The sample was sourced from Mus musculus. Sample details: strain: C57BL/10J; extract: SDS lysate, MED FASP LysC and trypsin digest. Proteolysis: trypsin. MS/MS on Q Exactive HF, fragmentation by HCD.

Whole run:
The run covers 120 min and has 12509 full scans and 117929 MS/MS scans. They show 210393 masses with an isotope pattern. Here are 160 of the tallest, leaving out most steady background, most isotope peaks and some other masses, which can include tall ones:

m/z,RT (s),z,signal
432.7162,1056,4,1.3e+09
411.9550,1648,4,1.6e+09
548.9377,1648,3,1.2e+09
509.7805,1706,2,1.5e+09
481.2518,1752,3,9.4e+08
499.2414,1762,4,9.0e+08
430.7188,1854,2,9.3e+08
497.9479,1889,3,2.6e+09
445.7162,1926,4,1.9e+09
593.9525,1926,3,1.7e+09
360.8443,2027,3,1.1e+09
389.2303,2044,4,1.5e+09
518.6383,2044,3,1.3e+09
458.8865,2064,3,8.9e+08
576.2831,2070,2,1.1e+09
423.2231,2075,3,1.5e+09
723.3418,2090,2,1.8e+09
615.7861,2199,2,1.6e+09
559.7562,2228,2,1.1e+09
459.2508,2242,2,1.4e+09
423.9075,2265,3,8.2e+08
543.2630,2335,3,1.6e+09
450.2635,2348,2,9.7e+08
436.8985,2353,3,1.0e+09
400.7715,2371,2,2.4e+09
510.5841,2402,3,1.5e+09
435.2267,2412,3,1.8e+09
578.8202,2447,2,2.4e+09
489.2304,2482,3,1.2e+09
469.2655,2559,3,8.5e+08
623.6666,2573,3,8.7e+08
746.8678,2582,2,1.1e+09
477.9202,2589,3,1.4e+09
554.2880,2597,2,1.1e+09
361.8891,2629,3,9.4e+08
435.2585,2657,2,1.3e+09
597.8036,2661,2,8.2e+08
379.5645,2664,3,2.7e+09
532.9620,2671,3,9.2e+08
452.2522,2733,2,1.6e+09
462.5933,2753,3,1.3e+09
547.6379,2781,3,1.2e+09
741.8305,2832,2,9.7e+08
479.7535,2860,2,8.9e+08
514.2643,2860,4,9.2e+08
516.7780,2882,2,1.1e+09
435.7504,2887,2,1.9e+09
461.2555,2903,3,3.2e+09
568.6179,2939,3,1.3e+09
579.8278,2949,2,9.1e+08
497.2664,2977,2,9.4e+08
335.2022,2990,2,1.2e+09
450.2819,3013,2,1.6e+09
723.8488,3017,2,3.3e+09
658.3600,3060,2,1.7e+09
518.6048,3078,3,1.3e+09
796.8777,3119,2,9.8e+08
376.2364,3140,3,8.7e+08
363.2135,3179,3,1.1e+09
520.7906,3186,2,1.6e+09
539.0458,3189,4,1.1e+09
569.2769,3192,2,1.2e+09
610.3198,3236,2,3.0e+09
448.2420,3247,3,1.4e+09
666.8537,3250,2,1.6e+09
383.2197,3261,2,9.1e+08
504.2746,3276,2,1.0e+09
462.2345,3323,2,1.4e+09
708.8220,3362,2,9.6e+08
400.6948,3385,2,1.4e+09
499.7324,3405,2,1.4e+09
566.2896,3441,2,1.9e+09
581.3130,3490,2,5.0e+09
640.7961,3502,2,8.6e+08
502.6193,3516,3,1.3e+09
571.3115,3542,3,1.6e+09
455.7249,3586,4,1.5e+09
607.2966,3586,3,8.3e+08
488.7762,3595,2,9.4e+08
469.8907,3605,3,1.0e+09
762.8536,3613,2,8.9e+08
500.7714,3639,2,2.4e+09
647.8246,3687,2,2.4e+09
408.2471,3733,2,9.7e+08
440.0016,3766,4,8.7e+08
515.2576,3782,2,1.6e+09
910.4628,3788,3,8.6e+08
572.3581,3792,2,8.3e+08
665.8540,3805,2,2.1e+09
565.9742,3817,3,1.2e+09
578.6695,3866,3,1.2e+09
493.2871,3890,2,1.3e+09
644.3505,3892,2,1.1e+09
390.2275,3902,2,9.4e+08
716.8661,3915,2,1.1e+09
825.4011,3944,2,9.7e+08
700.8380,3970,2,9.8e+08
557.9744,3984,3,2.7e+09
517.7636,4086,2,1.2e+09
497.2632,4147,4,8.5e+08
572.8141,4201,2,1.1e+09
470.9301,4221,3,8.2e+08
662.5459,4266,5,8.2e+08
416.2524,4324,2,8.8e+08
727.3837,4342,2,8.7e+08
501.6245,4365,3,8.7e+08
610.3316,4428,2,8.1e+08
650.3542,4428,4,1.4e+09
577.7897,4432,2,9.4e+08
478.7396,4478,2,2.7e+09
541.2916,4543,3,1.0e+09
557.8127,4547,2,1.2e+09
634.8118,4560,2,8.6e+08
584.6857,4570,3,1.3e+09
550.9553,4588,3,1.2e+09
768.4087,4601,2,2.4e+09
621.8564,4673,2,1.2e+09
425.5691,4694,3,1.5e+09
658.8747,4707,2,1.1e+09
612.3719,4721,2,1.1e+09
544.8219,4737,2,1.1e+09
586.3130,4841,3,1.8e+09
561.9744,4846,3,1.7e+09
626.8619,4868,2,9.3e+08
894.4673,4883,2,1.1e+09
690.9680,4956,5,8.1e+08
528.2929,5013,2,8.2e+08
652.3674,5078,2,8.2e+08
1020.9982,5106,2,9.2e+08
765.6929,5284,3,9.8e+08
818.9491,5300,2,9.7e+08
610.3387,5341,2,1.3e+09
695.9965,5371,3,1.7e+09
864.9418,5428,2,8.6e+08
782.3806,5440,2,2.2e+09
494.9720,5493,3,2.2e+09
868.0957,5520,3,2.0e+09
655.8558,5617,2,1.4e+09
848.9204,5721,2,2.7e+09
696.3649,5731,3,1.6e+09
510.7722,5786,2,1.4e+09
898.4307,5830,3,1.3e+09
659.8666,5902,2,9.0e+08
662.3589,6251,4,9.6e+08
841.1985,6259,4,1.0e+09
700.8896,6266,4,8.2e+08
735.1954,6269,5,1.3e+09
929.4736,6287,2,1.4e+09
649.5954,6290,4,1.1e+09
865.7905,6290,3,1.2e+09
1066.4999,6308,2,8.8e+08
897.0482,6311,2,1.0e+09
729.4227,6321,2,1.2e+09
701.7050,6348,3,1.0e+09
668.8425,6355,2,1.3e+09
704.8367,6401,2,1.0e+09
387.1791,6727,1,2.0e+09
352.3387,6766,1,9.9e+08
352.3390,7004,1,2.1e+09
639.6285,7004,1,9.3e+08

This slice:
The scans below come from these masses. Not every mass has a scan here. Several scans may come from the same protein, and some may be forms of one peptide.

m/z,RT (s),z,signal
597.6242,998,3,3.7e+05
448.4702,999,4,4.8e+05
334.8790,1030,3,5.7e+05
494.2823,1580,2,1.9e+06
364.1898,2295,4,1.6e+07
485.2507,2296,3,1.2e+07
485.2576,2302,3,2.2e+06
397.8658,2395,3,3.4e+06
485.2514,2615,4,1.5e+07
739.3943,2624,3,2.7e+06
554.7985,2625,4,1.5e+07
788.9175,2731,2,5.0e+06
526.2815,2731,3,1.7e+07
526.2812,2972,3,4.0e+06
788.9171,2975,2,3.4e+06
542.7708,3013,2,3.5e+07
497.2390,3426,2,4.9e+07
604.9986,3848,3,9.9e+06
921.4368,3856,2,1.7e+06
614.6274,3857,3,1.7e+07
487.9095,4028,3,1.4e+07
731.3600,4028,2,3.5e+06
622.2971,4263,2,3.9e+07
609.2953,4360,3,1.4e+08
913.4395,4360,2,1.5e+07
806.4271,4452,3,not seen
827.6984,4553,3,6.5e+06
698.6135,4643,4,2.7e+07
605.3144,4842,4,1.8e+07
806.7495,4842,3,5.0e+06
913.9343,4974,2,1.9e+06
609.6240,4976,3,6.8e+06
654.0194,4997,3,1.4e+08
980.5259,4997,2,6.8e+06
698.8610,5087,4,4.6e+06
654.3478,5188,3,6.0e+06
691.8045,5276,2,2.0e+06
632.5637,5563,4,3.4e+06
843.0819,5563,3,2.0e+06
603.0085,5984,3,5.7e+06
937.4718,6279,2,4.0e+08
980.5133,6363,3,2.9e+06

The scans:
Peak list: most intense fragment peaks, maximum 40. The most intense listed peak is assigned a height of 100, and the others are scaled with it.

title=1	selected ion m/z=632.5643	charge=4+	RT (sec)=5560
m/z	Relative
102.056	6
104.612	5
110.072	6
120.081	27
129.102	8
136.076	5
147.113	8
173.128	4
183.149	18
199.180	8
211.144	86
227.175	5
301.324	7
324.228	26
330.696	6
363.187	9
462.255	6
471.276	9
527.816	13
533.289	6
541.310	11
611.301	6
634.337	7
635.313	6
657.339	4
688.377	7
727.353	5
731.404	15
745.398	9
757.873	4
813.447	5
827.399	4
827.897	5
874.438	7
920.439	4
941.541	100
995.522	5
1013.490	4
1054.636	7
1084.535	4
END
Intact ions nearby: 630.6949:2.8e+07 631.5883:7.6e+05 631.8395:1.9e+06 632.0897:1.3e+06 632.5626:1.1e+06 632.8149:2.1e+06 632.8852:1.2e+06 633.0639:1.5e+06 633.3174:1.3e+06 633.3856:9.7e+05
Ion assignments: 147.113 is y1, 363.187 is y3, 462.255 is y4, 533.289 is y5, 634.337 is y6, 1013.490 is y9, 1084.535 is y10, 611.301 is y11^2+, 727.353 is y13^2+, 827.399 is y15^2+, 920.439 is y17^2+, 541.310 is b5, 688.377 is b6, 745.398 is b7, 874.438 is b8, 757.873 is b14^2+, 129.102 is y1-H2O, 102.056 is immonium E, 110.072 is immonium H, 120.081 is immonium F, 827.897 is y15^2+ 13C
Possible sequences:
- AERLAFGESLMTHAMTFTAVSEK (99%)

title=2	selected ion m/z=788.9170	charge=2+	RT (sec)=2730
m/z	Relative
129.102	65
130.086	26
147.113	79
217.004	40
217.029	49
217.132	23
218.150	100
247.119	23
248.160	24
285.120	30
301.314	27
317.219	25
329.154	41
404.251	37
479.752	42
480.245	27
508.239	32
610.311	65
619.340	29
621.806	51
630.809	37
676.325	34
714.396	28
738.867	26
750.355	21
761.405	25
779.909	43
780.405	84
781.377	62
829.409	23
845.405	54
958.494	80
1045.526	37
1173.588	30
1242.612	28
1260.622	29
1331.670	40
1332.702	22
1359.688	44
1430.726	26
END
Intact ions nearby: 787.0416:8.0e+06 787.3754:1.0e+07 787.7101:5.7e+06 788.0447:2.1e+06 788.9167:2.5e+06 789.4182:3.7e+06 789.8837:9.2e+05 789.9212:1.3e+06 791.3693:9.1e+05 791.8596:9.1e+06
Ion assignments: 147.113 is y1, 218.150 is y2, 317.219 is y3, 404.251 is y4, 619.340 is y6, 329.154 is b3, 845.405 is b8, 958.494 is b9, 479.752 is b9^2+, 1045.526 is b10, 1173.588 is b11, 1260.622 is b12, 630.809 is b12^2+, 1359.688 is b13, 1430.726 is b14, 129.102 is y1-H2O, 130.086 is y1-NH3, 1242.612 is b12-H2O, 621.806 is b12-H2O^2+, 779.909 is p-H2O^2+, 780.405 is p-NH3^2+
Possible sequences:
- RGN(deam)NTTSLLSQSVAK (90%)
- RGNN(deam)TTSLLSQSVAK (5%)

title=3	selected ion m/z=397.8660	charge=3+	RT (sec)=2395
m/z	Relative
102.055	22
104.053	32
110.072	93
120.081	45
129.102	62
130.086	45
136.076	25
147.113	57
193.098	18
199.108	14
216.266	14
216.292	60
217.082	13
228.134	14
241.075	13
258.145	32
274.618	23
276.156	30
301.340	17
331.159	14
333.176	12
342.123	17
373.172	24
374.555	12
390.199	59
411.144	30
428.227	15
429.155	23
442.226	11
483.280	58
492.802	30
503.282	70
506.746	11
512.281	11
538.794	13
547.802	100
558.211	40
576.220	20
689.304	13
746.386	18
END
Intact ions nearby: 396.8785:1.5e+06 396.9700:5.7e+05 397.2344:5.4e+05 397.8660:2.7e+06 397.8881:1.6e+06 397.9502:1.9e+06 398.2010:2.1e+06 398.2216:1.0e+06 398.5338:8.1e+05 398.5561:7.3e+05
Ion assignments: 147.113 is y1, 276.156 is y2, 390.199 is y3, 503.282 is y4, 342.123 is b3, 429.155 is b4, 576.220 is b5, 689.304 is b6, 129.102 is y1-H2O, 130.086 is y1-NH3, 258.145 is y2-H2O, 373.172 is y3-NH3, 411.144 is b4-H2O, 558.211 is b5-H2O, 228.134 is IN internal, 241.075 is CH internal, 102.055 is immonium E, 110.072 is immonium H, 120.081 is immonium F
Possible sequences:
- TCHSFIINEK (99%)

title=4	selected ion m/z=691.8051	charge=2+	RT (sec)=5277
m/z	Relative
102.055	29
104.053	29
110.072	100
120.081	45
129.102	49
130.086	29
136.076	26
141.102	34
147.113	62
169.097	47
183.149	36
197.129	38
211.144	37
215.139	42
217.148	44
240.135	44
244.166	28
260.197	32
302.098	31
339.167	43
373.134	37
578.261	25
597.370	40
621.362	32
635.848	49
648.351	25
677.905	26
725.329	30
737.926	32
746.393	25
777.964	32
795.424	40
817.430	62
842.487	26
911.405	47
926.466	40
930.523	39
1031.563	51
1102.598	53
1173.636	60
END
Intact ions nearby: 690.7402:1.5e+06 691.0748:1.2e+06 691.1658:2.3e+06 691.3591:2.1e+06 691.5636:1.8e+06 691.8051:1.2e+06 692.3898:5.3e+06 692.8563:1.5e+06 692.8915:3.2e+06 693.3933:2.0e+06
Ion assignments: 147.113 is y1, 578.261 is y6, 725.329 is y7, 911.405 is y8, 302.098 is b3, 373.134 is b4, 129.102 is y1-H2O, 130.086 is y1-NH3, 102.055 is immonium E, 120.081 is immonium F
Possible sequences:
- DGEAVWFGCDVGK (99%)
Likely interfering peptide: LPAATLALEEDLK (2+), giving 211.144 is b2, 260.197 is y2, 746.393 is y6, 817.430 is y7, 1031.563 is y9, 1102.598 is y10, 1173.636 is y11

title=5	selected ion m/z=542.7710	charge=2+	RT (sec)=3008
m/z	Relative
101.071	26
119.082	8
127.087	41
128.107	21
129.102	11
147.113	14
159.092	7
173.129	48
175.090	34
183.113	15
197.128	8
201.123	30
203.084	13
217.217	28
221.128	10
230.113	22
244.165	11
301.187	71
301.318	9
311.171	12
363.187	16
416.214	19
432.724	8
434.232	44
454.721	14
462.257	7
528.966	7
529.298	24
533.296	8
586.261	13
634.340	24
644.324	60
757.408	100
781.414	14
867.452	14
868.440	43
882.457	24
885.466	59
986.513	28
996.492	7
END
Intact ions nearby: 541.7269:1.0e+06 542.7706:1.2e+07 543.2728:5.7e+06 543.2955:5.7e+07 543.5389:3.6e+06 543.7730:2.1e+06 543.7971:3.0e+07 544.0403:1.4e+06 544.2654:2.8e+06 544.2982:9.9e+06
Relative to scan 1, this peptide measures about 1442.70 Da lighter. Recurring here: scan 1's y1, y3, y4, y5 and y6.
Ion assignments: 147.113 is y1, 363.187 is y3, 462.257 is y4, 533.296 is y5, 634.340 is y6, 781.414 is y7, 882.457 is y8, 203.084 is b2, 129.102 is y1-H2O, 432.724 is y8-H2O^2+, 175.090 is a2
Possible sequences:
- AMTFTAVSEK (99%)

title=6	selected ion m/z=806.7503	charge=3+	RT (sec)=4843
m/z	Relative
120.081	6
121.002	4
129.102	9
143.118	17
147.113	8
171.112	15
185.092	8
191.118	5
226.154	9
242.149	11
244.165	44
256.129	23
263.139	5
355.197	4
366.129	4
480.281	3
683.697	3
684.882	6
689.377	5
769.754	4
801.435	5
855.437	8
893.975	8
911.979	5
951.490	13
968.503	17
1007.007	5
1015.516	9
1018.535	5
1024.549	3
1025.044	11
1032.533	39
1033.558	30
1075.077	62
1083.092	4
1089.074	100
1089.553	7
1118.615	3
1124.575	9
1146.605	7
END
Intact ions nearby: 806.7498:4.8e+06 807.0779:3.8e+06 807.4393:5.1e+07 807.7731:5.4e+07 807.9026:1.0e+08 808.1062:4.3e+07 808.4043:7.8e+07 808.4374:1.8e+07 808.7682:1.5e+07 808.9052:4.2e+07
Ion assignments: 147.113 is y1, 480.281 is y4, 893.975 is y15^2+, 951.490 is y16^2+, 1015.516 is y17^2+, 1124.575 is y19^2+, 171.112 is b2, 242.149 is b3, 129.102 is y1-H2O, 1007.007 is y17-NH3^2+, 143.118 is a2, 120.081 is immonium F
Possible sequences:
- AVAFQN(deam)SQTRIIENLHDVAYK (85%)

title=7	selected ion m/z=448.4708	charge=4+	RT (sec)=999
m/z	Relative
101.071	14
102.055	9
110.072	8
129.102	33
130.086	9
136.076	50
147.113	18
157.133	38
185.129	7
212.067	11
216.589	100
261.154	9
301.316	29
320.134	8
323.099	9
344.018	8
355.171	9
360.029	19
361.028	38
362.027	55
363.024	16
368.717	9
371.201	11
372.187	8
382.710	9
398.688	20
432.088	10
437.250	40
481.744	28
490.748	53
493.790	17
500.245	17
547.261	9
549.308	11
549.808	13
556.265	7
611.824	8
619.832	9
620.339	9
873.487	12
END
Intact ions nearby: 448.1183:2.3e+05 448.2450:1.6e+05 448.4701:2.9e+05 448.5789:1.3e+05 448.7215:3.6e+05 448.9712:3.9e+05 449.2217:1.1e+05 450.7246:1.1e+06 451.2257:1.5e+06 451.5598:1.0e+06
Ion assignments: 147.113 is y1, 261.154 is y2, 185.129 is b2, 382.710 is b7^2+, 490.748 is b9^2+, 556.265 is b10^2+, 129.102 is y1-H2O, 130.086 is y1-NH3, 371.201 is y3-H2O, 372.187 is y3-NH3, 500.245 is y4-NH3, 481.744 is b9-H2O^2+, 547.261 is b10-H2O^2+, 157.133 is a2, 101.071 is immonium Q, 102.055 is immonium E, 110.072 is immonium H, 136.076 is immonium Y
Possible sequences:
- ALTQRGHESMYQQNK (90%)

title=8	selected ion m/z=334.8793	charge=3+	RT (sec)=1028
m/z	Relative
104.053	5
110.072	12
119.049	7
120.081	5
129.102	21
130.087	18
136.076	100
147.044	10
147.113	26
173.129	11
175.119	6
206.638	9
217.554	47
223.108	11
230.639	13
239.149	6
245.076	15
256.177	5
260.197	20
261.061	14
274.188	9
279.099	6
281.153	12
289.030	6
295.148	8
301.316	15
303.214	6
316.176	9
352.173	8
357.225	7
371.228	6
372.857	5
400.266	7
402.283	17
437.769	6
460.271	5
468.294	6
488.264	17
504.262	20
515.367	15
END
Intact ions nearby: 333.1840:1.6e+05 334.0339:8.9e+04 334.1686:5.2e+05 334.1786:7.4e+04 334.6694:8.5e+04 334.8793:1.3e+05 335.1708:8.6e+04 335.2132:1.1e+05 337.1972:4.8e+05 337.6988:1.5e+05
Ion assignments: 147.113 is y1, 303.214 is y2, 402.283 is y3, 515.367 is y4, 256.177 is b2, 357.225 is b3, 488.264 is b4, 129.102 is y1-H2O, 130.087 is y1-NH3, 239.149 is b2-NH3, 120.081 is b2-NH3^2+, 460.271 is a4, 104.053 is immonium M
Possible sequences:
- VRTMLVRK (99%)

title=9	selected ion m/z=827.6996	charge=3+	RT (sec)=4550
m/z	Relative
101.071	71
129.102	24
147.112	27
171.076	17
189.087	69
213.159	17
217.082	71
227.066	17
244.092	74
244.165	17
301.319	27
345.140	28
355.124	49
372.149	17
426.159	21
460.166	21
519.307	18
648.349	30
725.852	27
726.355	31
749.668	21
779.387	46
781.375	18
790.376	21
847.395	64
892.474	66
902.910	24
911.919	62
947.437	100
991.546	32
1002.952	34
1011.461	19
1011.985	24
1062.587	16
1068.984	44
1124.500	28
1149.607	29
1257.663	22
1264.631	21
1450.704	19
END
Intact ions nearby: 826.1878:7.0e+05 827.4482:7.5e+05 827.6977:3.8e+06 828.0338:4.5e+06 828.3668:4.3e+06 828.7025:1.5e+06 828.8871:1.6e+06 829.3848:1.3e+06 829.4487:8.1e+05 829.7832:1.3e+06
Ion assignments: 147.112 is y1, 519.307 is y4, 648.349 is y5, 779.387 is y6, 892.474 is y7, 991.546 is y8, 1062.587 is y9, 1149.607 is y10, 1264.631 is y11, 1450.704 is y13, 725.852 is y13^2+, 790.376 is y14^2+, 847.395 is y15^2+, 911.919 is y16^2+, 947.437 is y17^2+, 1011.461 is y18^2+, 1068.984 is y19^2+, 217.082 is b2, 345.140 is b3, 460.166 is b4, 129.102 is y1-H2O, 781.375 is y14-H2O^2+, 902.910 is y16-H2O^2+, 1002.952 is y18-NH3^2+, 1124.500 is y20-NH3^2+, 189.087 is a2, 213.159 is VL internal, 244.092 is QD internal, 372.149 is QDQ internal, 101.071 is immonium Q, 726.355 is y13^2+ 13C
Possible sequences:
- SEQDQAENEGEDSAVLMERLCK (99%)

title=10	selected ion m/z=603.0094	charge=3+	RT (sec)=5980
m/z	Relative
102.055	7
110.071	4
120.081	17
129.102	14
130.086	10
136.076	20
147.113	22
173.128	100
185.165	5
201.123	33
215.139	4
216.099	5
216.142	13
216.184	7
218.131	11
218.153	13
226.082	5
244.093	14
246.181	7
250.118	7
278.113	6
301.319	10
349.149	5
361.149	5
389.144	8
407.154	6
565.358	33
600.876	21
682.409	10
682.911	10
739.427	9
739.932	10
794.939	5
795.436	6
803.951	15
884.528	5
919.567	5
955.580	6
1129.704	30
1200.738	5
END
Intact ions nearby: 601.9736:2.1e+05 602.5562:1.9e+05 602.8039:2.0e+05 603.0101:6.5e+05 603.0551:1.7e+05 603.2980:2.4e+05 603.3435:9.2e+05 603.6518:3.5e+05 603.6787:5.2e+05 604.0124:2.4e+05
Ion assignments: 147.113 is y1, 246.181 is y2, 919.567 is y8, 1129.704 is y10, 565.358 is y10^2+, 1200.738 is y11, 600.876 is y11^2+, 682.409 is y12^2+, 739.427 is y13^2+, 803.951 is y14^2+, 201.123 is b2, 129.102 is y1-H2O, 130.086 is y1-NH3, 794.939 is y14-H2O^2+, 795.436 is y14-NH3^2+, 173.128 is a2, 216.099 is EN-CO internal, 226.082 is EN-H2O internal, 244.093 is EN internal, 250.118 is NY-CO internal, 278.113 is NY internal, 349.149 is NYA internal, 389.144 is ENY-H2O internal, 407.154 is ENY internal, 102.055 is immonium E, 120.081 is immonium F, 136.076 is immonium Y, 682.911 is y12^2+ 13C, 739.932 is y13^2+ 13C
Possible sequences:
- SLENYAPLSRIGLFVK (99%)

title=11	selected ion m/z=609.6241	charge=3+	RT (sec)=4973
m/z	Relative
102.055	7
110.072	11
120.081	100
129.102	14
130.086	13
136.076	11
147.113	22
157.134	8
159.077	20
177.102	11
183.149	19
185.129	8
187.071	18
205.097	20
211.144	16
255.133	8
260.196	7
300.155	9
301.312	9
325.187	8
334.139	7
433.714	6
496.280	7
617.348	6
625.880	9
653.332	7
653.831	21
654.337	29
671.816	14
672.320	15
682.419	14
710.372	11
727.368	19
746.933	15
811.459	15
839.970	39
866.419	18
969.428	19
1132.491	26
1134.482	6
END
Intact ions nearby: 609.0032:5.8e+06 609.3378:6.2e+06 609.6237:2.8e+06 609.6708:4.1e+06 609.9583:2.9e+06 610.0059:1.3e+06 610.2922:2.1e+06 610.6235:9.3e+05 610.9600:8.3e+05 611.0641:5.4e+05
Ion assignments: 147.113 is y1, 654.337 is y5, 866.419 is y7, 433.714 is y7^2+, 969.428 is y8, 1132.491 is y9, 671.816 is y11^2+, 187.071 is b2, 300.155 is b3, 129.102 is y1-H2O, 130.086 is y1-NH3, 159.077 is a2, 325.187 is NPL internal, 136.076 is immonium Y, 672.320 is y11^2+ 13C
Possible sequences:
- N(deam)ALANPLYCPDYRMGK (98%)

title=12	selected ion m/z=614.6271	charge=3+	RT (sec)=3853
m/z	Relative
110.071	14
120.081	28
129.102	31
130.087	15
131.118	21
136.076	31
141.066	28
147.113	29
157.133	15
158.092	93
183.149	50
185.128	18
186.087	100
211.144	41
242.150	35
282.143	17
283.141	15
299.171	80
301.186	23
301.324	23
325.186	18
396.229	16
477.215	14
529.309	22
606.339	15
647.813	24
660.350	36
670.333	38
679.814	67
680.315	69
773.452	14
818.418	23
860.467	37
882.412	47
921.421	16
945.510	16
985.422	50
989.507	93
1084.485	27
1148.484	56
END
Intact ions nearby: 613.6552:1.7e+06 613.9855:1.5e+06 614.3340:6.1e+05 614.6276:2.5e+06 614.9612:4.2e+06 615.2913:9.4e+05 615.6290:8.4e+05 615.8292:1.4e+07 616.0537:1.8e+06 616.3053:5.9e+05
Ion assignments: 147.113 is y1, 670.333 is y5, 882.412 is y7, 985.422 is y8, 1148.484 is y9, 679.814 is y11^2+, 186.087 is b2, 299.171 is b3, 129.102 is y1-H2O, 130.087 is y1-NH3, 606.339 is y5-CH4SO, 818.418 is y7-CH4SO, 921.421 is y8-CH4SO, 1084.485 is y9-CH4SO, 647.813 is y11-CH4SO^2+, 282.143 is b3-NH3, 158.092 is a2, 157.133 is AL-CO internal, 183.149 is PL-CO internal, 185.128 is AL internal, 211.144 is PL internal, 283.141 is ANP internal, 325.186 is NPL internal, 477.215 is PLYC internal, 136.076 is immonium Y, 680.315 is y11^2+ 13C
Possible sequences:
- NALANPLYCPDYRM(ox)GK (99%)

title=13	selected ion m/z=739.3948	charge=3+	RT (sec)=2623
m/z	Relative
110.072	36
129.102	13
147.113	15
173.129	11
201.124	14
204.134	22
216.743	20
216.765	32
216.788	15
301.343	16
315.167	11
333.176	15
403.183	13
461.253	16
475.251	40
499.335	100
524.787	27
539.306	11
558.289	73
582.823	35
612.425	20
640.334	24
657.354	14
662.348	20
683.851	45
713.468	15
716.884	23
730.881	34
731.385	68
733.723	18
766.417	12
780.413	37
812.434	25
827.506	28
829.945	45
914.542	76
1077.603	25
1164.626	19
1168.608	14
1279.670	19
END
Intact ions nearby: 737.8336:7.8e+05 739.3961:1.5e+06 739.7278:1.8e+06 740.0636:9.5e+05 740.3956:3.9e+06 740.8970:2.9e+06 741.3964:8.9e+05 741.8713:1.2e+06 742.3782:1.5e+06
Ion assignments: 147.113 is y1, 204.134 is y2, 333.176 is y3, 558.289 is y5, 657.354 is y6, 1168.608 is y10, 812.434 is b8, 475.251 is b9^2+, 524.787 is b10^2+, 662.348 is b12^2+, 730.881 is b13^2+, 780.413 is b14^2+, 829.945 is b15^2+, 129.102 is y1-H2O, 315.167 is y3-H2O, 640.334 is y6-NH3, 733.723 is p-NH3^3+, 173.129 is TV-CO internal, 201.124 is TV internal, 110.072 is immonium H
Possible sequences:
- RATVQGAQHVFQHVVPQEGK (99%)

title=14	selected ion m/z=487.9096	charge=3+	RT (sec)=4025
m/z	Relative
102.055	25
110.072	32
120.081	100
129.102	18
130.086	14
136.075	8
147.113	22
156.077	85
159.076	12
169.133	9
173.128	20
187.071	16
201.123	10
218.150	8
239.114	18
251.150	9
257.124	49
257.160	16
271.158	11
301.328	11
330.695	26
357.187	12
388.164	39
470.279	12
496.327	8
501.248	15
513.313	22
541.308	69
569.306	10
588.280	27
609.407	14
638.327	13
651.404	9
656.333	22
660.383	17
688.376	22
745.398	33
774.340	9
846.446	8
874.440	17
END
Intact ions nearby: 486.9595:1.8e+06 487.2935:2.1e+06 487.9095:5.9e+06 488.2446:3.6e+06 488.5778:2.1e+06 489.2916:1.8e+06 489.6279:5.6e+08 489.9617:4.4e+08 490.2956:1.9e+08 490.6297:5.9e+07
Relative to scan 1, this peptide measures about 1065.52 Da lighter. Shared peaks include scan 1's b5, b6, b7 and b8.
Ion assignments: 156.077 is y1, 257.124 is y2, 388.164 is y3, 501.248 is y4, 588.280 is y5, 774.340 is y7, 357.187 is b3, 541.308 is b5, 271.158 is b5^2+, 688.376 is b6, 745.398 is b7, 874.440 is b8, 239.114 is y2-H2O, 513.313 is a5, 660.383 is a6, 846.446 is a8, 159.076 is GE-CO internal, 173.128 is SL-CO internal, 187.071 is GE internal, 201.123 is SL internal, 102.055 is immonium E, 110.072 is immonium H, 120.081 is immonium F
Possible sequences:
- AERLAFGESLMTH (99%)

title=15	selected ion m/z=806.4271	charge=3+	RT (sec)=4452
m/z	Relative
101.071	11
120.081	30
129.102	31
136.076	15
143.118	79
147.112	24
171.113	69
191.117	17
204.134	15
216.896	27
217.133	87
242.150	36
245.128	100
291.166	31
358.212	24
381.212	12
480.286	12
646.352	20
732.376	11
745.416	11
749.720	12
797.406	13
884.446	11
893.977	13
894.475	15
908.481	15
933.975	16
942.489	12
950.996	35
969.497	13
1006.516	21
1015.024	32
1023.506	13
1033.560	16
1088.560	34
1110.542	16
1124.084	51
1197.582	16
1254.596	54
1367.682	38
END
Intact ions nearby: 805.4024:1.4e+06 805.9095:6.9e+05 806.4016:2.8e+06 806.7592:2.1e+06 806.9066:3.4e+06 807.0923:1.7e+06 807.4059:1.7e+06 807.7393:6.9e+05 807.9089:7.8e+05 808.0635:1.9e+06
Against scan 6, this peptide measures about 0.97 Da lighter. Recurring here: scan 6's b2, b3, y1, y4 and y15^2+. Shifted by that mass, divided by the ion's charge: scan 6's y16^2+ to 950.996, y17^2+ to 1015.024, y19^2+ to 1124.084.
Ion assignments: 147.112 is y1, 381.212 is y3, 480.286 is y4, 732.376 is y6, 893.977 is y15^2+, 950.996 is y16^2+, 1015.024 is y17^2+, 1088.560 is y18^2+, 1124.084 is y19^2+, 749.720 is y19^3+, 171.113 is b2, 242.150 is b3, 969.497 is b17^2+, 129.102 is y1-H2O, 942.489 is y16-NH3^2+, 1006.516 is y17-NH3^2+, 143.118 is a2, 101.071 is immonium Q, 120.081 is immonium F, 136.076 is immonium Y, 894.475 is y15^2+ 13C
Possible sequences:
- AVAFQNSQTRIIENLHDVAYK (90%)

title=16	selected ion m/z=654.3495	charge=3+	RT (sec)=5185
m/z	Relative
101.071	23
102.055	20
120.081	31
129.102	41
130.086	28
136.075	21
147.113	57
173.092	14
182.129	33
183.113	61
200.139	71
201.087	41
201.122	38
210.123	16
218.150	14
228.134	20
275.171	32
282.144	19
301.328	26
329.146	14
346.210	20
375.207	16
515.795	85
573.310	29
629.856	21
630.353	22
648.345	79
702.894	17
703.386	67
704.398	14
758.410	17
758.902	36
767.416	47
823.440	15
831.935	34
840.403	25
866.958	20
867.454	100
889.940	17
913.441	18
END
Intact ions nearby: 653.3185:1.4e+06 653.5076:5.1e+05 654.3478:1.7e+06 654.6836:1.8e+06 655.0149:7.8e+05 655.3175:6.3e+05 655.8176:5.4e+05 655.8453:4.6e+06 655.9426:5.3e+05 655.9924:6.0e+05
Ion assignments: 147.113 is y1, 218.150 is y2, 275.171 is y3, 346.210 is y4, 515.795 is y11^2+, 573.310 is y12^2+, 629.856 is y13^2+, 703.386 is y14^2+, 767.416 is y15^2+, 831.935 is y16^2+, 867.454 is y17^2+, 228.134 is b2, 129.102 is y1-H2O, 130.086 is y1-NH3, 201.122 is y2-NH3, 758.902 is y15-NH3^2+, 210.123 is b2-H2O, 282.144 is b3-NH3, 913.441 is b8-H2O, 101.071 is a1, 200.139 is a2, 648.345 is p-H2O^3+, 173.092 is AE-CO internal, 201.087 is AE internal, 329.146 is AEQ internal, 102.055 is immonium E, 120.081 is immonium F, 630.353 is y13^2+ 13C
Possible sequences:
- QVAEQFLN(deam)MRGGLGLAGAK (98%)

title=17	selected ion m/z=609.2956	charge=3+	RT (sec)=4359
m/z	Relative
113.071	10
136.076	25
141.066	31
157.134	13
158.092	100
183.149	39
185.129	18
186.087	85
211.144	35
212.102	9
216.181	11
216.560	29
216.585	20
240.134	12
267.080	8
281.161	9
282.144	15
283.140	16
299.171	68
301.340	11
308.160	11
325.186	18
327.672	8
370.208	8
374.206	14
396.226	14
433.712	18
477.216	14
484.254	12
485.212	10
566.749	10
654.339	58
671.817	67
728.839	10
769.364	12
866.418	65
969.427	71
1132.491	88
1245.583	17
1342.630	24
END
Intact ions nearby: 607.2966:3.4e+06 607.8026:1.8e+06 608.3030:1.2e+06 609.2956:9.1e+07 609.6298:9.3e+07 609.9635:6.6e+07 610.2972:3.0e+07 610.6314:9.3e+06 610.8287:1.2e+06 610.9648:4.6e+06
Relative to scan 11, the neutral mass is about 0.99 Da lighter. Shared peaks include scan 11's y5, y7, y7^2+, y8, y9 and y11^2+. Shifted by that mass: scan 11's b2 to 186.087, b3 to 299.171.
Ion assignments: 654.339 is y5, 327.672 is y5^2+, 769.364 is y6, 866.418 is y7, 433.712 is y7^2+, 969.427 is y8, 485.212 is y8^2+, 1132.491 is y9, 566.749 is y9^2+, 1245.583 is y10, 1342.630 is y11, 671.817 is y11^2+, 728.839 is y12^2+, 186.087 is b2, 299.171 is b3, 370.208 is b4, 484.254 is b5, 281.161 is b3-H2O, 282.144 is b3-NH3, 158.092 is a2, 157.134 is AL-CO internal, 183.149 is PL-CO internal, 185.129 is AL internal, 211.144 is PL internal, 212.102 is NP internal, 267.080 is YC internal, 283.140 is ANP internal, 325.186 is NPL internal, 374.206 is PLY internal, 396.226 is LANP internal, 477.216 is PLYC internal, 136.076 is immonium Y
Possible sequences:
- NALANPLYCPDYRMGK (99%)

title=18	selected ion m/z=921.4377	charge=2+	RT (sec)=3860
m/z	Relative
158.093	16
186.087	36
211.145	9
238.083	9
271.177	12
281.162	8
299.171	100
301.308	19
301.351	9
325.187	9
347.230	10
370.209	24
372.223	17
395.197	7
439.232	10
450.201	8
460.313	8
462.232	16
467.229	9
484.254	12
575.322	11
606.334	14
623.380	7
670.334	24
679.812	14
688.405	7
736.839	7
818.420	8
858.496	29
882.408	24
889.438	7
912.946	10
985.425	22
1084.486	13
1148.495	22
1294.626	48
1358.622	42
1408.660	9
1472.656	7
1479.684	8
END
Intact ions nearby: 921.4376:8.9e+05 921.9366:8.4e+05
The same neutral mass as scan 12, in a different charge state and at about the same time. Recurring here: scan 12's b2, b3, y5, y7, y8, y9 and y11^2+.
Ion assignments: 670.334 is y5, 882.408 is y7, 985.425 is y8, 1148.495 is y9, 1358.622 is y11, 679.812 is y11^2+, 1472.656 is y12, 736.839 is y12^2+, 186.087 is b2, 299.171 is b3, 370.209 is b4, 484.254 is b5, 606.334 is y5-CH4SO, 818.420 is y7-CH4SO, 1084.486 is y9-CH4SO, 1294.626 is y11-CH4SO, 1408.660 is y12-CH4SO, 281.162 is b3-H2O, 467.229 is b5-NH3, 158.093 is a2, 271.177 is a3, 889.438 is p-CH4SO^2+, 211.145 is PL internal, 325.187 is NPL internal
Possible sequences:
- NALANPLYCPDYRM(ox)GK (99%)

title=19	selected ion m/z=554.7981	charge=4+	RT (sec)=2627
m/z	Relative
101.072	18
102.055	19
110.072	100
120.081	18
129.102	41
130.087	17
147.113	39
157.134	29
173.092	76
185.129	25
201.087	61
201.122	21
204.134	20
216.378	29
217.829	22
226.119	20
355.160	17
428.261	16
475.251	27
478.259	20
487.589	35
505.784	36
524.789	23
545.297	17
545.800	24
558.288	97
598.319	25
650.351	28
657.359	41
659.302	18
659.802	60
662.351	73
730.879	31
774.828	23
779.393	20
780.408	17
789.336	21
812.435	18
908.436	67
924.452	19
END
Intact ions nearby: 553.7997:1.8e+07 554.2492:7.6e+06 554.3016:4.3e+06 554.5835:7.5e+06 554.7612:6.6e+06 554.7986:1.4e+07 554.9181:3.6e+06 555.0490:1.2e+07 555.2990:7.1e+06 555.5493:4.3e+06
Same neutral mass as scan 13, at another charge and at about the same time. The peaks in common include scan 13's b10^2+, b12^2+, b13^2+, b14^2+, y1, y2, y5 and y6.
Ion assignments: 147.113 is y1, 204.134 is y2, 558.288 is y5, 657.359 is y6, 428.261 is b4, 812.435 is b8, 475.251 is b9^2+, 524.789 is b10^2+, 598.319 is b11^2+, 662.351 is b12^2+, 730.879 is b13^2+, 487.589 is b13^3+, 780.408 is b14^2+, 129.102 is y1-H2O, 130.087 is y1-NH3, 173.092 is AT internal, 201.122 is TV internal, 226.119 is PQ internal, 355.160 is PQE internal, 101.072 is immonium Q, 102.055 is immonium E, 110.072 is immonium H, 120.081 is immonium F
Possible sequences:
- RATVQGAQHVFQHVVPQEGK (99%)

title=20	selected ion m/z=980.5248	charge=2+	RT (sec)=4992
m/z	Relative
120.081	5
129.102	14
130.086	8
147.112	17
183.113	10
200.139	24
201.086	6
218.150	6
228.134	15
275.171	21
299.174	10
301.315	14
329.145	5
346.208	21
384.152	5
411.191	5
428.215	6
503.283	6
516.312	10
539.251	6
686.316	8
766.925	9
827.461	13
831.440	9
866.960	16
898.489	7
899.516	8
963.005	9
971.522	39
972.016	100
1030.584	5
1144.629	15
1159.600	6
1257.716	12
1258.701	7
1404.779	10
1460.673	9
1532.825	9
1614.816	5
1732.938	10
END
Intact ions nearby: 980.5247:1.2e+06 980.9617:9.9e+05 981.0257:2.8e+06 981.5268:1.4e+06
Compared with scan 16, the neutral mass is about 0.99 Da lighter. Shared peaks include that scan's b2, y1, y2, y3 and y4. Moved by the same mass, divided by the ion's charge: scan 16's y15^2+ to 766.925, y16^2+ to 831.440, y17^2+ to 866.960.
Ion assignments: 147.112 is y1, 218.150 is y2, 275.171 is y3, 346.208 is y4, 516.312 is y6, 1030.584 is y11, 1144.629 is y12, 1257.716 is y13, 1404.779 is y14, 1532.825 is y15, 766.925 is y15^2+, 831.440 is y16^2+, 1732.938 is y17, 866.960 is y17^2+, 228.134 is b2, 299.174 is b3, 428.215 is b4, 1614.816 is b15, 129.102 is y1-H2O, 130.086 is y1-NH3, 411.191 is b4-NH3, 539.251 is b5-NH3, 686.316 is b6-NH3, 200.139 is a2, 971.522 is p-H2O^2+, 972.016 is p-NH3^2+, 201.086 is AE internal, 329.145 is AEQ internal, 120.081 is immonium F
Possible sequences:
- QVAEQFLNMRGGLGLAGAK (99%)

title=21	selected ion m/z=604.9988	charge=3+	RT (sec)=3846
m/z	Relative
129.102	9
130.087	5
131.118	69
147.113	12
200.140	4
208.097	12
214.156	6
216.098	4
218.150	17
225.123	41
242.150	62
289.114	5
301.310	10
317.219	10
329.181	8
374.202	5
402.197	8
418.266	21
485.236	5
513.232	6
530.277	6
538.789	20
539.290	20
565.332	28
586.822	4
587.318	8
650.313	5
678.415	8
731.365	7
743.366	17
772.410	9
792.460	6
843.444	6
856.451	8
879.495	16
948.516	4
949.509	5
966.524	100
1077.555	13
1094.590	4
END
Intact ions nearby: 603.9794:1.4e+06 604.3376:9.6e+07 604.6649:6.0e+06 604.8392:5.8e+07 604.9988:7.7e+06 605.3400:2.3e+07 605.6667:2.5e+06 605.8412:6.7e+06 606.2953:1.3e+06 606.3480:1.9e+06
Ion assignments: 147.113 is y1, 772.410 is y7, 843.444 is y8, 743.366 is b7, 856.451 is b8, 129.102 is y1-H2O, 130.087 is y1-NH3, 329.181 is y6-H2O^2+
Possible sequences:
- RASVDVDLLAPRSPMGK at M+1 (90%)

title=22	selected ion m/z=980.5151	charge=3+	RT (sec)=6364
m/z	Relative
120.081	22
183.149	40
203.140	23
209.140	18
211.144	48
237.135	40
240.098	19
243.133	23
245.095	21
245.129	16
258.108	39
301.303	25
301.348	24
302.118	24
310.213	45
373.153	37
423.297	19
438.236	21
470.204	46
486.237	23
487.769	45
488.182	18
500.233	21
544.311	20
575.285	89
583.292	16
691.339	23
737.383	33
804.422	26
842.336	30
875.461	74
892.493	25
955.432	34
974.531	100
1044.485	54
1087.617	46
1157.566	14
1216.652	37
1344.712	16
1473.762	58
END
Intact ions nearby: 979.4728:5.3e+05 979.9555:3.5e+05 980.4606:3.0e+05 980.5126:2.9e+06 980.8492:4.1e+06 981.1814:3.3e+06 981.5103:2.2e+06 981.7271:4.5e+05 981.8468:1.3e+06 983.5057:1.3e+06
Ion assignments: 203.140 is y2, 575.285 is y6, 1044.485 is y10, 1157.566 is y11, 237.135 is b2, 691.339 is b6, 804.422 is b7, 875.461 is b8, 438.236 is b8^2+, 974.531 is b9, 487.769 is b9^2+, 1087.617 is b10, 544.311 is b10^2+, 1216.652 is b11, 1344.712 is b12, 1473.762 is b13, 737.383 is b13^2+, 209.140 is a2, 183.149 is PI-CO internal, 211.144 is PI internal, 240.098 is EQ-H2O internal, 243.133 is LE internal, 245.095 is PM(ox) internal, 258.108 is EQ internal, 302.118 is PM(ox)G internal, 310.213 is PIV internal, 373.153 is AWD internal, 423.297 is PIVL internal, 470.204 is PAWD internal, 486.237 is PM(ox)GAL internal, 500.233 is LEQE internal
Possible sequences:
- HVPEEVLAVLEQEPIVLPAWDPM(ox)GALA (90%)
- HVPEEVLAVLEQEPIVLPAWDP(ox)MGALA (10%)

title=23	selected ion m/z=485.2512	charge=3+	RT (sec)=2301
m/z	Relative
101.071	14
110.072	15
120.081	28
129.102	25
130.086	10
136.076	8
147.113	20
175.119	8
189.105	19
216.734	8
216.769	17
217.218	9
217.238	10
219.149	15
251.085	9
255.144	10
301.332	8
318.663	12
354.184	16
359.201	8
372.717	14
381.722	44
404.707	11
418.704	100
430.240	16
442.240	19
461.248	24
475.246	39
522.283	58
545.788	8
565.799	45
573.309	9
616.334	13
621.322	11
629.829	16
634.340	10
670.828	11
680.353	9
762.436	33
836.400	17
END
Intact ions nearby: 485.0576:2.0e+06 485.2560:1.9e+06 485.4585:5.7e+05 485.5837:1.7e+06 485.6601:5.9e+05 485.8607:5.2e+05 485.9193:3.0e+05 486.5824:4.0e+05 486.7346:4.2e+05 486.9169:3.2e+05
Ion assignments: 147.113 is y1, 255.144 is y4^2+, 762.436 is y6, 381.722 is y6^2+, 545.788 is y9^2+, 670.828 is y11^2+, 129.102 is y1-H2O, 130.086 is y1-NH3, 189.105 is a2, 616.334 is PRPQH internal, 101.071 is immonium Q, 110.072 is immonium H, 120.081 is immonium F
Possible sequences:
- ICFVNDPRPQHK (90%)
Likely interfering peptide: ARVDHGAEIITQSPSRSSVASPR (5+), giving 175.119 is y1, 359.201 is y3, 430.240 is y4, 442.240 is b4, 836.400 is b8

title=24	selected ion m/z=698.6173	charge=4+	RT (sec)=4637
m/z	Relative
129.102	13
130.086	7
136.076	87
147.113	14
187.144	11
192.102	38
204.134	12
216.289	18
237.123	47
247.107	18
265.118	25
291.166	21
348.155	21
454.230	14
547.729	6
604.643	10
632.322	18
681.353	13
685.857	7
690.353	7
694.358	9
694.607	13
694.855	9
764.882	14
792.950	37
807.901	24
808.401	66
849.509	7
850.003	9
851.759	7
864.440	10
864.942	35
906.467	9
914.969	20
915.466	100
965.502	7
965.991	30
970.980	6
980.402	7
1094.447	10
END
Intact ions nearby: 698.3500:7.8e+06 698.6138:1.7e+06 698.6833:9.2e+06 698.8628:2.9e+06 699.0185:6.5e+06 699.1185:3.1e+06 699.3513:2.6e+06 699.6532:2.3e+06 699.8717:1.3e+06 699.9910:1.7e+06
Ion assignments: 147.113 is y1, 792.950 is y15^2+, 849.509 is y16^2+, 980.402 is b9, 1094.447 is b10, 547.729 is b10^2+, 129.102 is y1-H2O, 130.086 is y1-NH3, 694.358 is p-NH3^4+, 136.076 is immonium Y, 694.607 is p-NH3^4+ 13C, 694.855 is p-NH3^4+ 13C2, 850.003 is y16^2+ 13C
Possible sequences:
- AGSRYEDSNNLGTSHLLRLASSLTTK (60%)

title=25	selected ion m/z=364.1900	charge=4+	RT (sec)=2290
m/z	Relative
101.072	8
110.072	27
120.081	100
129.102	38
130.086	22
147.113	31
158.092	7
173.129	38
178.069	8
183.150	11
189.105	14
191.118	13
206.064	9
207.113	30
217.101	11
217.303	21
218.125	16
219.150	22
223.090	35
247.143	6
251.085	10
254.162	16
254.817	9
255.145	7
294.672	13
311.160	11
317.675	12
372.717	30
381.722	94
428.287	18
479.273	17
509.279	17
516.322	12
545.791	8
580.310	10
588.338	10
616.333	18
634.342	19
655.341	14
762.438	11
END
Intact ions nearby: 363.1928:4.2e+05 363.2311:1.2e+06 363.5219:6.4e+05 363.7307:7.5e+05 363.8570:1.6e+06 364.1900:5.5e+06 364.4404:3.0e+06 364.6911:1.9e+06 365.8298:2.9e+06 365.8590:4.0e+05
The same neutral mass as scan 23, in a different charge state and at about the same time. The peaks in common include scan 23's y1, y4^2+, y6, y6^2+ and y9^2+.
Ion assignments: 147.113 is y1, 509.279 is y4, 255.145 is y4^2+, 762.438 is y6, 381.722 is y6^2+, 254.817 is y6^3+, 545.791 is y9^2+, 217.101 is b2, 129.102 is y1-H2O, 130.086 is y1-NH3, 189.105 is a2, 219.150 is FV-CO internal, 223.090 is CF-CO internal, 247.143 is FV internal, 251.085 is CF internal, 254.162 is PR internal, 479.273 is PRPQ internal, 616.333 is PRPQH internal, 101.072 is immonium Q, 110.072 is immonium H, 120.081 is immonium F
Possible sequences:
- ICFVNDPRPQHK (90%)

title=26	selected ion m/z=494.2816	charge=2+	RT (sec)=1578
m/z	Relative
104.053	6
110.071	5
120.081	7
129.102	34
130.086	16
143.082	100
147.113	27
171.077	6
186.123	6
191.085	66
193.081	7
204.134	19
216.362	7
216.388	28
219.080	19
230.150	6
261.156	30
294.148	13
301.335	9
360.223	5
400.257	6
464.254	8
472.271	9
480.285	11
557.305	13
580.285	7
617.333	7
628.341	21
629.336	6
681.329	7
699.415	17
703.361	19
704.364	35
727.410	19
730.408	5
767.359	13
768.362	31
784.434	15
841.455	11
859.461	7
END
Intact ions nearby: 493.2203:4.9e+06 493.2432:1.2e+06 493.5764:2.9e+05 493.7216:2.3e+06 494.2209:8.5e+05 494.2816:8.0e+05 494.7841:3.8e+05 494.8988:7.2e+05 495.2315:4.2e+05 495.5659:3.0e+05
Ion assignments: 147.113 is y1, 204.134 is y2, 261.156 is y3, 360.223 is y4, 730.408 is y8, 557.305 is b5, 628.341 is b6, 727.410 is b7, 784.434 is b8, 841.455 is b9, 129.102 is y1-H2O, 130.086 is y1-NH3, 186.123 is y2-H2O, 699.415 is a7
Possible sequences:
- TRGIEAVGGK (99%)

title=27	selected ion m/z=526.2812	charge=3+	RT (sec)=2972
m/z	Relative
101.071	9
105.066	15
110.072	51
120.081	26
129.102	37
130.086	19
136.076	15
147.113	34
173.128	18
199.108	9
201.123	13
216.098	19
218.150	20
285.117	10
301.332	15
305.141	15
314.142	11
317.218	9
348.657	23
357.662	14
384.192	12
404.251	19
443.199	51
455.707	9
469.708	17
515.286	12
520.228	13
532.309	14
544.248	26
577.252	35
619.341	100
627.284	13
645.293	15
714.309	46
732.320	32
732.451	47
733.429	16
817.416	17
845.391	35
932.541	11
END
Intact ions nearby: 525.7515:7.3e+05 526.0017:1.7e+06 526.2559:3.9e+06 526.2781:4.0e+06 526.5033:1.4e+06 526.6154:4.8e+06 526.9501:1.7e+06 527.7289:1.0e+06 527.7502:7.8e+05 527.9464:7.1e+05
The same neutral mass as scan 2, in a different charge state, but 4 min later. A modification may sit on another residue here, which would move the fragments between the two sites. Shared peaks include scan 2's y1, y2, y3, y4 and y6.
Ion assignments: 147.113 is y1, 218.150 is y2, 317.218 is y3, 404.251 is y4, 532.309 is y5, 619.341 is y6, 932.541 is y9, 443.199 is b4, 544.248 is b5, 645.293 is b6, 732.320 is b7, 129.102 is y1-H2O, 130.086 is y1-NH3, 201.123 is y2-NH3, 515.286 is y5-NH3, 627.284 is b6-H2O, 357.662 is b7-H2O^2+, 216.098 is SQ internal, 101.071 is immonium Q
Possible sequences:
- RGNN(deam)TTSLLSQSVAK (65%)
- RGN(deam)NTTSLLSQSVAK (30%)

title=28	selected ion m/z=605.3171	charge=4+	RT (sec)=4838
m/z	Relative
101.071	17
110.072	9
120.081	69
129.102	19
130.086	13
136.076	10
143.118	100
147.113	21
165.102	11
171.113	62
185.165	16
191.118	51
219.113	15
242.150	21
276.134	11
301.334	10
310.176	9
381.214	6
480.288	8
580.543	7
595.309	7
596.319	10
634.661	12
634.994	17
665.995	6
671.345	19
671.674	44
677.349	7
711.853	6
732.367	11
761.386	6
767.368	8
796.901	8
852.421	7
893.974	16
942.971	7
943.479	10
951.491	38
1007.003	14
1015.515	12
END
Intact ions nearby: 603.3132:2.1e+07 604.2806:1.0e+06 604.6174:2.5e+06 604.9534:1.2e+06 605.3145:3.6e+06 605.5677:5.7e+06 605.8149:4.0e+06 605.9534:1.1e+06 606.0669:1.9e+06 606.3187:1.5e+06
Same neutral mass as scan 6, in a different charge state and at about the same time. The peaks in common include scan 6's b2, b3, y1, y15^2+, y16^2+ and y17^2+.
Ion assignments: 147.113 is y1, 310.176 is y2, 381.214 is y3, 595.309 is y5, 732.367 is y6, 893.974 is y15^2+, 596.319 is y15^3+, 951.491 is y16^2+, 634.661 is y16^3+, 1015.515 is y17^2+, 677.349 is y17^3+, 171.113 is b2, 242.150 is b3, 129.102 is y1-H2O, 130.086 is y1-NH3, 942.971 is y16-NH3^2+, 1007.003 is y17-NH3^2+, 143.118 is a2, 191.118 is AF-CO internal, 219.113 is AF internal, 276.134 is FQ internal, 101.071 is immonium Q, 110.072 is immonium H, 120.081 is immonium F, 136.076 is immonium Y, 634.994 is y16^3+ 13C, 943.479 is y16-NH3^2+ 13C
Possible sequences:
- AVAFQN(deam)SQTRIIENLHDVAYK (95%)

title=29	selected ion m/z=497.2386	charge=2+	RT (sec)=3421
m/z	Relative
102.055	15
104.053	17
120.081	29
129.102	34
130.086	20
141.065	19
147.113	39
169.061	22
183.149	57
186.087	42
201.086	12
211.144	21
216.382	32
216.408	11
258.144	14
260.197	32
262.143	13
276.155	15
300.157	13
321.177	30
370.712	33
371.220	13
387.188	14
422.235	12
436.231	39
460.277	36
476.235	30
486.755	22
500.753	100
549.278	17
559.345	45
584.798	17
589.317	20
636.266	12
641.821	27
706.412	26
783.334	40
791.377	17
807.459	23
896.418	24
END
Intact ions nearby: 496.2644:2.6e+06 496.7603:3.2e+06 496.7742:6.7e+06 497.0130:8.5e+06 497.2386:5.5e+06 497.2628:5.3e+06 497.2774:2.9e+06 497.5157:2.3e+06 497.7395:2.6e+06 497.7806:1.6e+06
Ion assignments: 147.113 is y1, 262.143 is y2, 636.266 is y5, 783.334 is y6, 896.418 is y7, 211.144 is b2, 129.102 is y1-H2O, 130.086 is y1-NH3, 183.149 is a2, 102.055 is immonium E, 104.053 is immonium M, 120.081 is immonium F
Possible sequences:
- PLFNMEDK (99%)

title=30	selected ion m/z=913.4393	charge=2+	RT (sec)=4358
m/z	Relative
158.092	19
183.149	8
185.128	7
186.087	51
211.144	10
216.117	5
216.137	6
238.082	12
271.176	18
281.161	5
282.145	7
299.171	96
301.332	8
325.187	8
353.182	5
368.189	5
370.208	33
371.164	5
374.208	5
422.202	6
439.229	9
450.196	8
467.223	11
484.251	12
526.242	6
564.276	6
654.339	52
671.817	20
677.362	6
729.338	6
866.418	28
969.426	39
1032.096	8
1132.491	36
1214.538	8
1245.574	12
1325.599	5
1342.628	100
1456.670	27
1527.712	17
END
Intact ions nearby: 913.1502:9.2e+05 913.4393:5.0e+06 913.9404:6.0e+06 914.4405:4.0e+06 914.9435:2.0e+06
Same neutral mass as scan 17, in a different charge state and at about the same time. The peaks in common include that scan's b5, y5, y7, y8, y9, y10, y11 and y11^2+.
Ion assignments: 654.339 is y5, 866.418 is y7, 969.426 is y8, 1132.491 is y9, 1245.574 is y10, 1342.628 is y11, 671.817 is y11^2+, 1456.670 is y12, 1527.712 is y13, 186.087 is b2, 299.171 is b3, 370.208 is b4, 484.251 is b5, 1325.599 is y11-NH3, 281.161 is b3-H2O, 282.145 is b3-NH3, 353.182 is b4-NH3, 467.223 is b5-NH3, 564.276 is b6-NH3, 677.362 is b7-NH3, 158.092 is a2, 271.176 is a3, 183.149 is PL-CO internal, 185.128 is AL internal, 211.144 is PL internal, 325.187 is NPL internal, 374.208 is PLY internal
Possible sequences:
- NALANPLYCPDYRMGK (99%)

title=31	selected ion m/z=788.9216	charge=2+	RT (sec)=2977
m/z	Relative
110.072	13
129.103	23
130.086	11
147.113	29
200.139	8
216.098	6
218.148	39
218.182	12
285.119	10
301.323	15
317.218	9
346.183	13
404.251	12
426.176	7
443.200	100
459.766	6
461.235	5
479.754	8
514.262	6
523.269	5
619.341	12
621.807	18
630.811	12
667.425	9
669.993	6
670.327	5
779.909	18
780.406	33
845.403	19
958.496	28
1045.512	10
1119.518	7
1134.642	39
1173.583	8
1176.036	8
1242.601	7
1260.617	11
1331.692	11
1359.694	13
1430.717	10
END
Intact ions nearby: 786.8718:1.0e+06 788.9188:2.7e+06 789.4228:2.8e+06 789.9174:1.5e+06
The same precursor as scan 2, but 4 min later. A modification may sit on another residue here, which would move the fragments between the two sites. The peaks in common include scan 2's b12^2+, b13, b14, y1, y2, y3, y4 and y6.
Ion assignments: 147.113 is y1, 218.148 is y2, 317.218 is y3, 404.251 is y4, 619.341 is y6, 1134.642 is y11, 443.200 is b4, 845.403 is b8, 958.496 is b9, 479.754 is b9^2+, 1045.512 is b10, 523.269 is b10^2+, 1173.583 is b11, 1260.617 is b12, 630.811 is b12^2+, 1359.694 is b13, 1430.717 is b14, 129.103 is y1-H2O, 130.086 is y1-NH3, 200.139 is y2-H2O, 426.176 is b4-NH3, 514.262 is b10-H2O^2+, 1242.601 is b12-H2O, 621.807 is b12-H2O^2+, 1331.692 is a13, 779.909 is p-H2O^2+, 780.406 is p-NH3^2+, 216.098 is SQ internal
Possible sequences:
- RGNN(deam)TTSLLSQSVAK (90%)
- RGN(deam)NTTSLLSQSVAK (10%)

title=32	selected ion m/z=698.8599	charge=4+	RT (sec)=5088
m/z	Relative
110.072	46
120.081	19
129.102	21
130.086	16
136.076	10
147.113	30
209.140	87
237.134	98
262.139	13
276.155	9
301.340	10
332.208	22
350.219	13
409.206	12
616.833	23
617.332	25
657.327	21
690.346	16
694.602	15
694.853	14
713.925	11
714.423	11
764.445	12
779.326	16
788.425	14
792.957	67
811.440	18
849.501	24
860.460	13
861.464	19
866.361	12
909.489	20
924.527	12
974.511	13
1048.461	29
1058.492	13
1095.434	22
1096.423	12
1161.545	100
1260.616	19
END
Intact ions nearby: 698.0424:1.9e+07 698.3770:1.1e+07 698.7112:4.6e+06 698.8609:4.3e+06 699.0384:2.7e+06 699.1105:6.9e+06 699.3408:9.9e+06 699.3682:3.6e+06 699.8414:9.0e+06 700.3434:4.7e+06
Ion assignments: 147.113 is y1, 713.925 is y13^2+, 764.445 is y14^2+, 792.957 is y15^2+, 849.501 is y16^2+, 779.326 is b7, 866.361 is b8, 1095.434 is b10, 129.102 is y1-H2O, 130.086 is y1-NH3, 694.602 is p-NH3^4+, 110.072 is immonium H, 136.076 is immonium Y, 694.853 is p-NH3^4+ 13C, 714.423 is y13^2+ 13C
Possible sequences:
- AGSRYEDSNN(deam)LGTSHLLRLASSLTTK (55%)
- AGSRYEDSN(deam)NLGTSHLLRLASSLTTK (30%)

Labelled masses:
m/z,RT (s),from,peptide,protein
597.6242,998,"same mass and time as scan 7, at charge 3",ALTQRGHESMYQQNK,Plppr3
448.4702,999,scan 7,ALTQRGHESMYQQNK,Plppr3
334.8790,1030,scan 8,VRTMLVRK,Eif3c
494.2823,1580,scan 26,TRGIEAVGGK,Uqcrc2
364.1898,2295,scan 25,ICFVNDPRPQHK,Blmh
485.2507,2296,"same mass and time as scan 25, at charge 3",ICFVNDPRPQHK,Blmh
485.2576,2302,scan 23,ICFVNDPRPQHK,Blmh
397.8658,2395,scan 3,TCHSFIINEK,Eif3c
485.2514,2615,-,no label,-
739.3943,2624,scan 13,RATVQGAQHVFQHVVPQEGK,Blmh
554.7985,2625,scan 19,RATVQGAQHVFQHVVPQEGK,Blmh
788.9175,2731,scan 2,RGN(deam)NTTSLLSQSVAK (site uncertain),Uqcrc2
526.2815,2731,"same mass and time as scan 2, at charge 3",RGN(deam)NTTSLLSQSVAK (site uncertain),Uqcrc2
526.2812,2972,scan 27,RGNN(deam)TTSLLSQSVAK (site uncertain),Uqcrc2
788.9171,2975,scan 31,RGNN(deam)TTSLLSQSVAK (site uncertain),Uqcrc2
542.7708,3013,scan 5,AMTFTAVSEK,Blmh
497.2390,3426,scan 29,PLFNMEDK,Blmh
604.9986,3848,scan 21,RASVDVDLLAPRSPMGK at M+1,Plppr3
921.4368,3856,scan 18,NALANPLYCPDYRM(ox)GK,Uqcrc2
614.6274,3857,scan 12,NALANPLYCPDYRM(ox)GK,Uqcrc2
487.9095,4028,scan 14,AERLAFGESLMTH,Blmh
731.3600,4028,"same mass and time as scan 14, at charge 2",AERLAFGESLMTH,Blmh
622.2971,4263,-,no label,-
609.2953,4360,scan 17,NALANPLYCPDYRMGK,Uqcrc2
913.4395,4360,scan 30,NALANPLYCPDYRMGK,Uqcrc2
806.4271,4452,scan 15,AVAFQNSQTRIIENLHDVAYK,Uqcrc2
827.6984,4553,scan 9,SEQDQAENEGEDSAVLMERLCK,Eif3c
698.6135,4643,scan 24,AGSRYEDSNNLGTSHLLRLASSLTTK (uncertain),"Uqcrc2, if the peptide is right"
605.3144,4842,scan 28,AVAFQN(deam)SQTRIIENLHDVAYK,Uqcrc2
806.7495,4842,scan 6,AVAFQN(deam)SQTRIIENLHDVAYK,Uqcrc2
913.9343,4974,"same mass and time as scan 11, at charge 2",N(deam)ALANPLYCPDYRMGK,Uqcrc2
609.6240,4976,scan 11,N(deam)ALANPLYCPDYRMGK,Uqcrc2
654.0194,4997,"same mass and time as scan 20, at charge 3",QVAEQFLNMRGGLGLAGAK,Uqcrc2
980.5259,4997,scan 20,QVAEQFLNMRGGLGLAGAK,Uqcrc2
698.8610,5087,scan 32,AGSRYEDSNN(deam)LGTSHLLRLASSLTTK (site uncertain),Uqcrc2
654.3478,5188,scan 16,QVAEQFLN(deam)MRGGLGLAGAK,Uqcrc2
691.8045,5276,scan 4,DGEAVWFGCDVGK,Blmh
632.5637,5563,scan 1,AERLAFGESLMTHAMTFTAVSEK,Blmh
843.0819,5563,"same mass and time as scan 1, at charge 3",AERLAFGESLMTHAMTFTAVSEK,Blmh
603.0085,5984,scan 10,SLENYAPLSRIGLFVK,Uqcrc2
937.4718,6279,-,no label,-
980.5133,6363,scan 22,HVPEEVLAVLEQEPIVLPAWDPM(ox)GALA (site uncertain),Blmh

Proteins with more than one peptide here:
- Scans 1, 4, 5, 13, 14, 19, 22, 23, 25 and 29: 8 peptides of Bleomycin hydrolase (Blmh, Q8R016). These scans cover residues 43-62, 260-279, 318-330, 360-382 and 428-454 of its 455 residues.
- Scans 2, 6, 10, 11, 12, 15, 16, 17, 18, 20, 26, 27, 28, 30, 31 and 32: 7 peptides of Cytochrome b-c1 complex subunit 2, mitochondrial (Uqcrc2, Q9DB77). These scans cover residues 51-92, 100-109, 163-199, 232-250 and 301-315 of its 453 residues. Scan 24 may belong here too.
- Scans 3, 8 and 9: 3 peptides of Eukaryotic translation initiation factor 3 subunit C (Eif3c, Q8R1B4). These scans cover residues 530-551, 749-758 and 773-780 of its 911 residues.
- Scans 7 and 21: 2 peptides of Phospholipid phosphatase-related protein type 3 (Plppr3, Q7TPB0). These scans cover residues 303-317 and 349-365 of its 716 residues.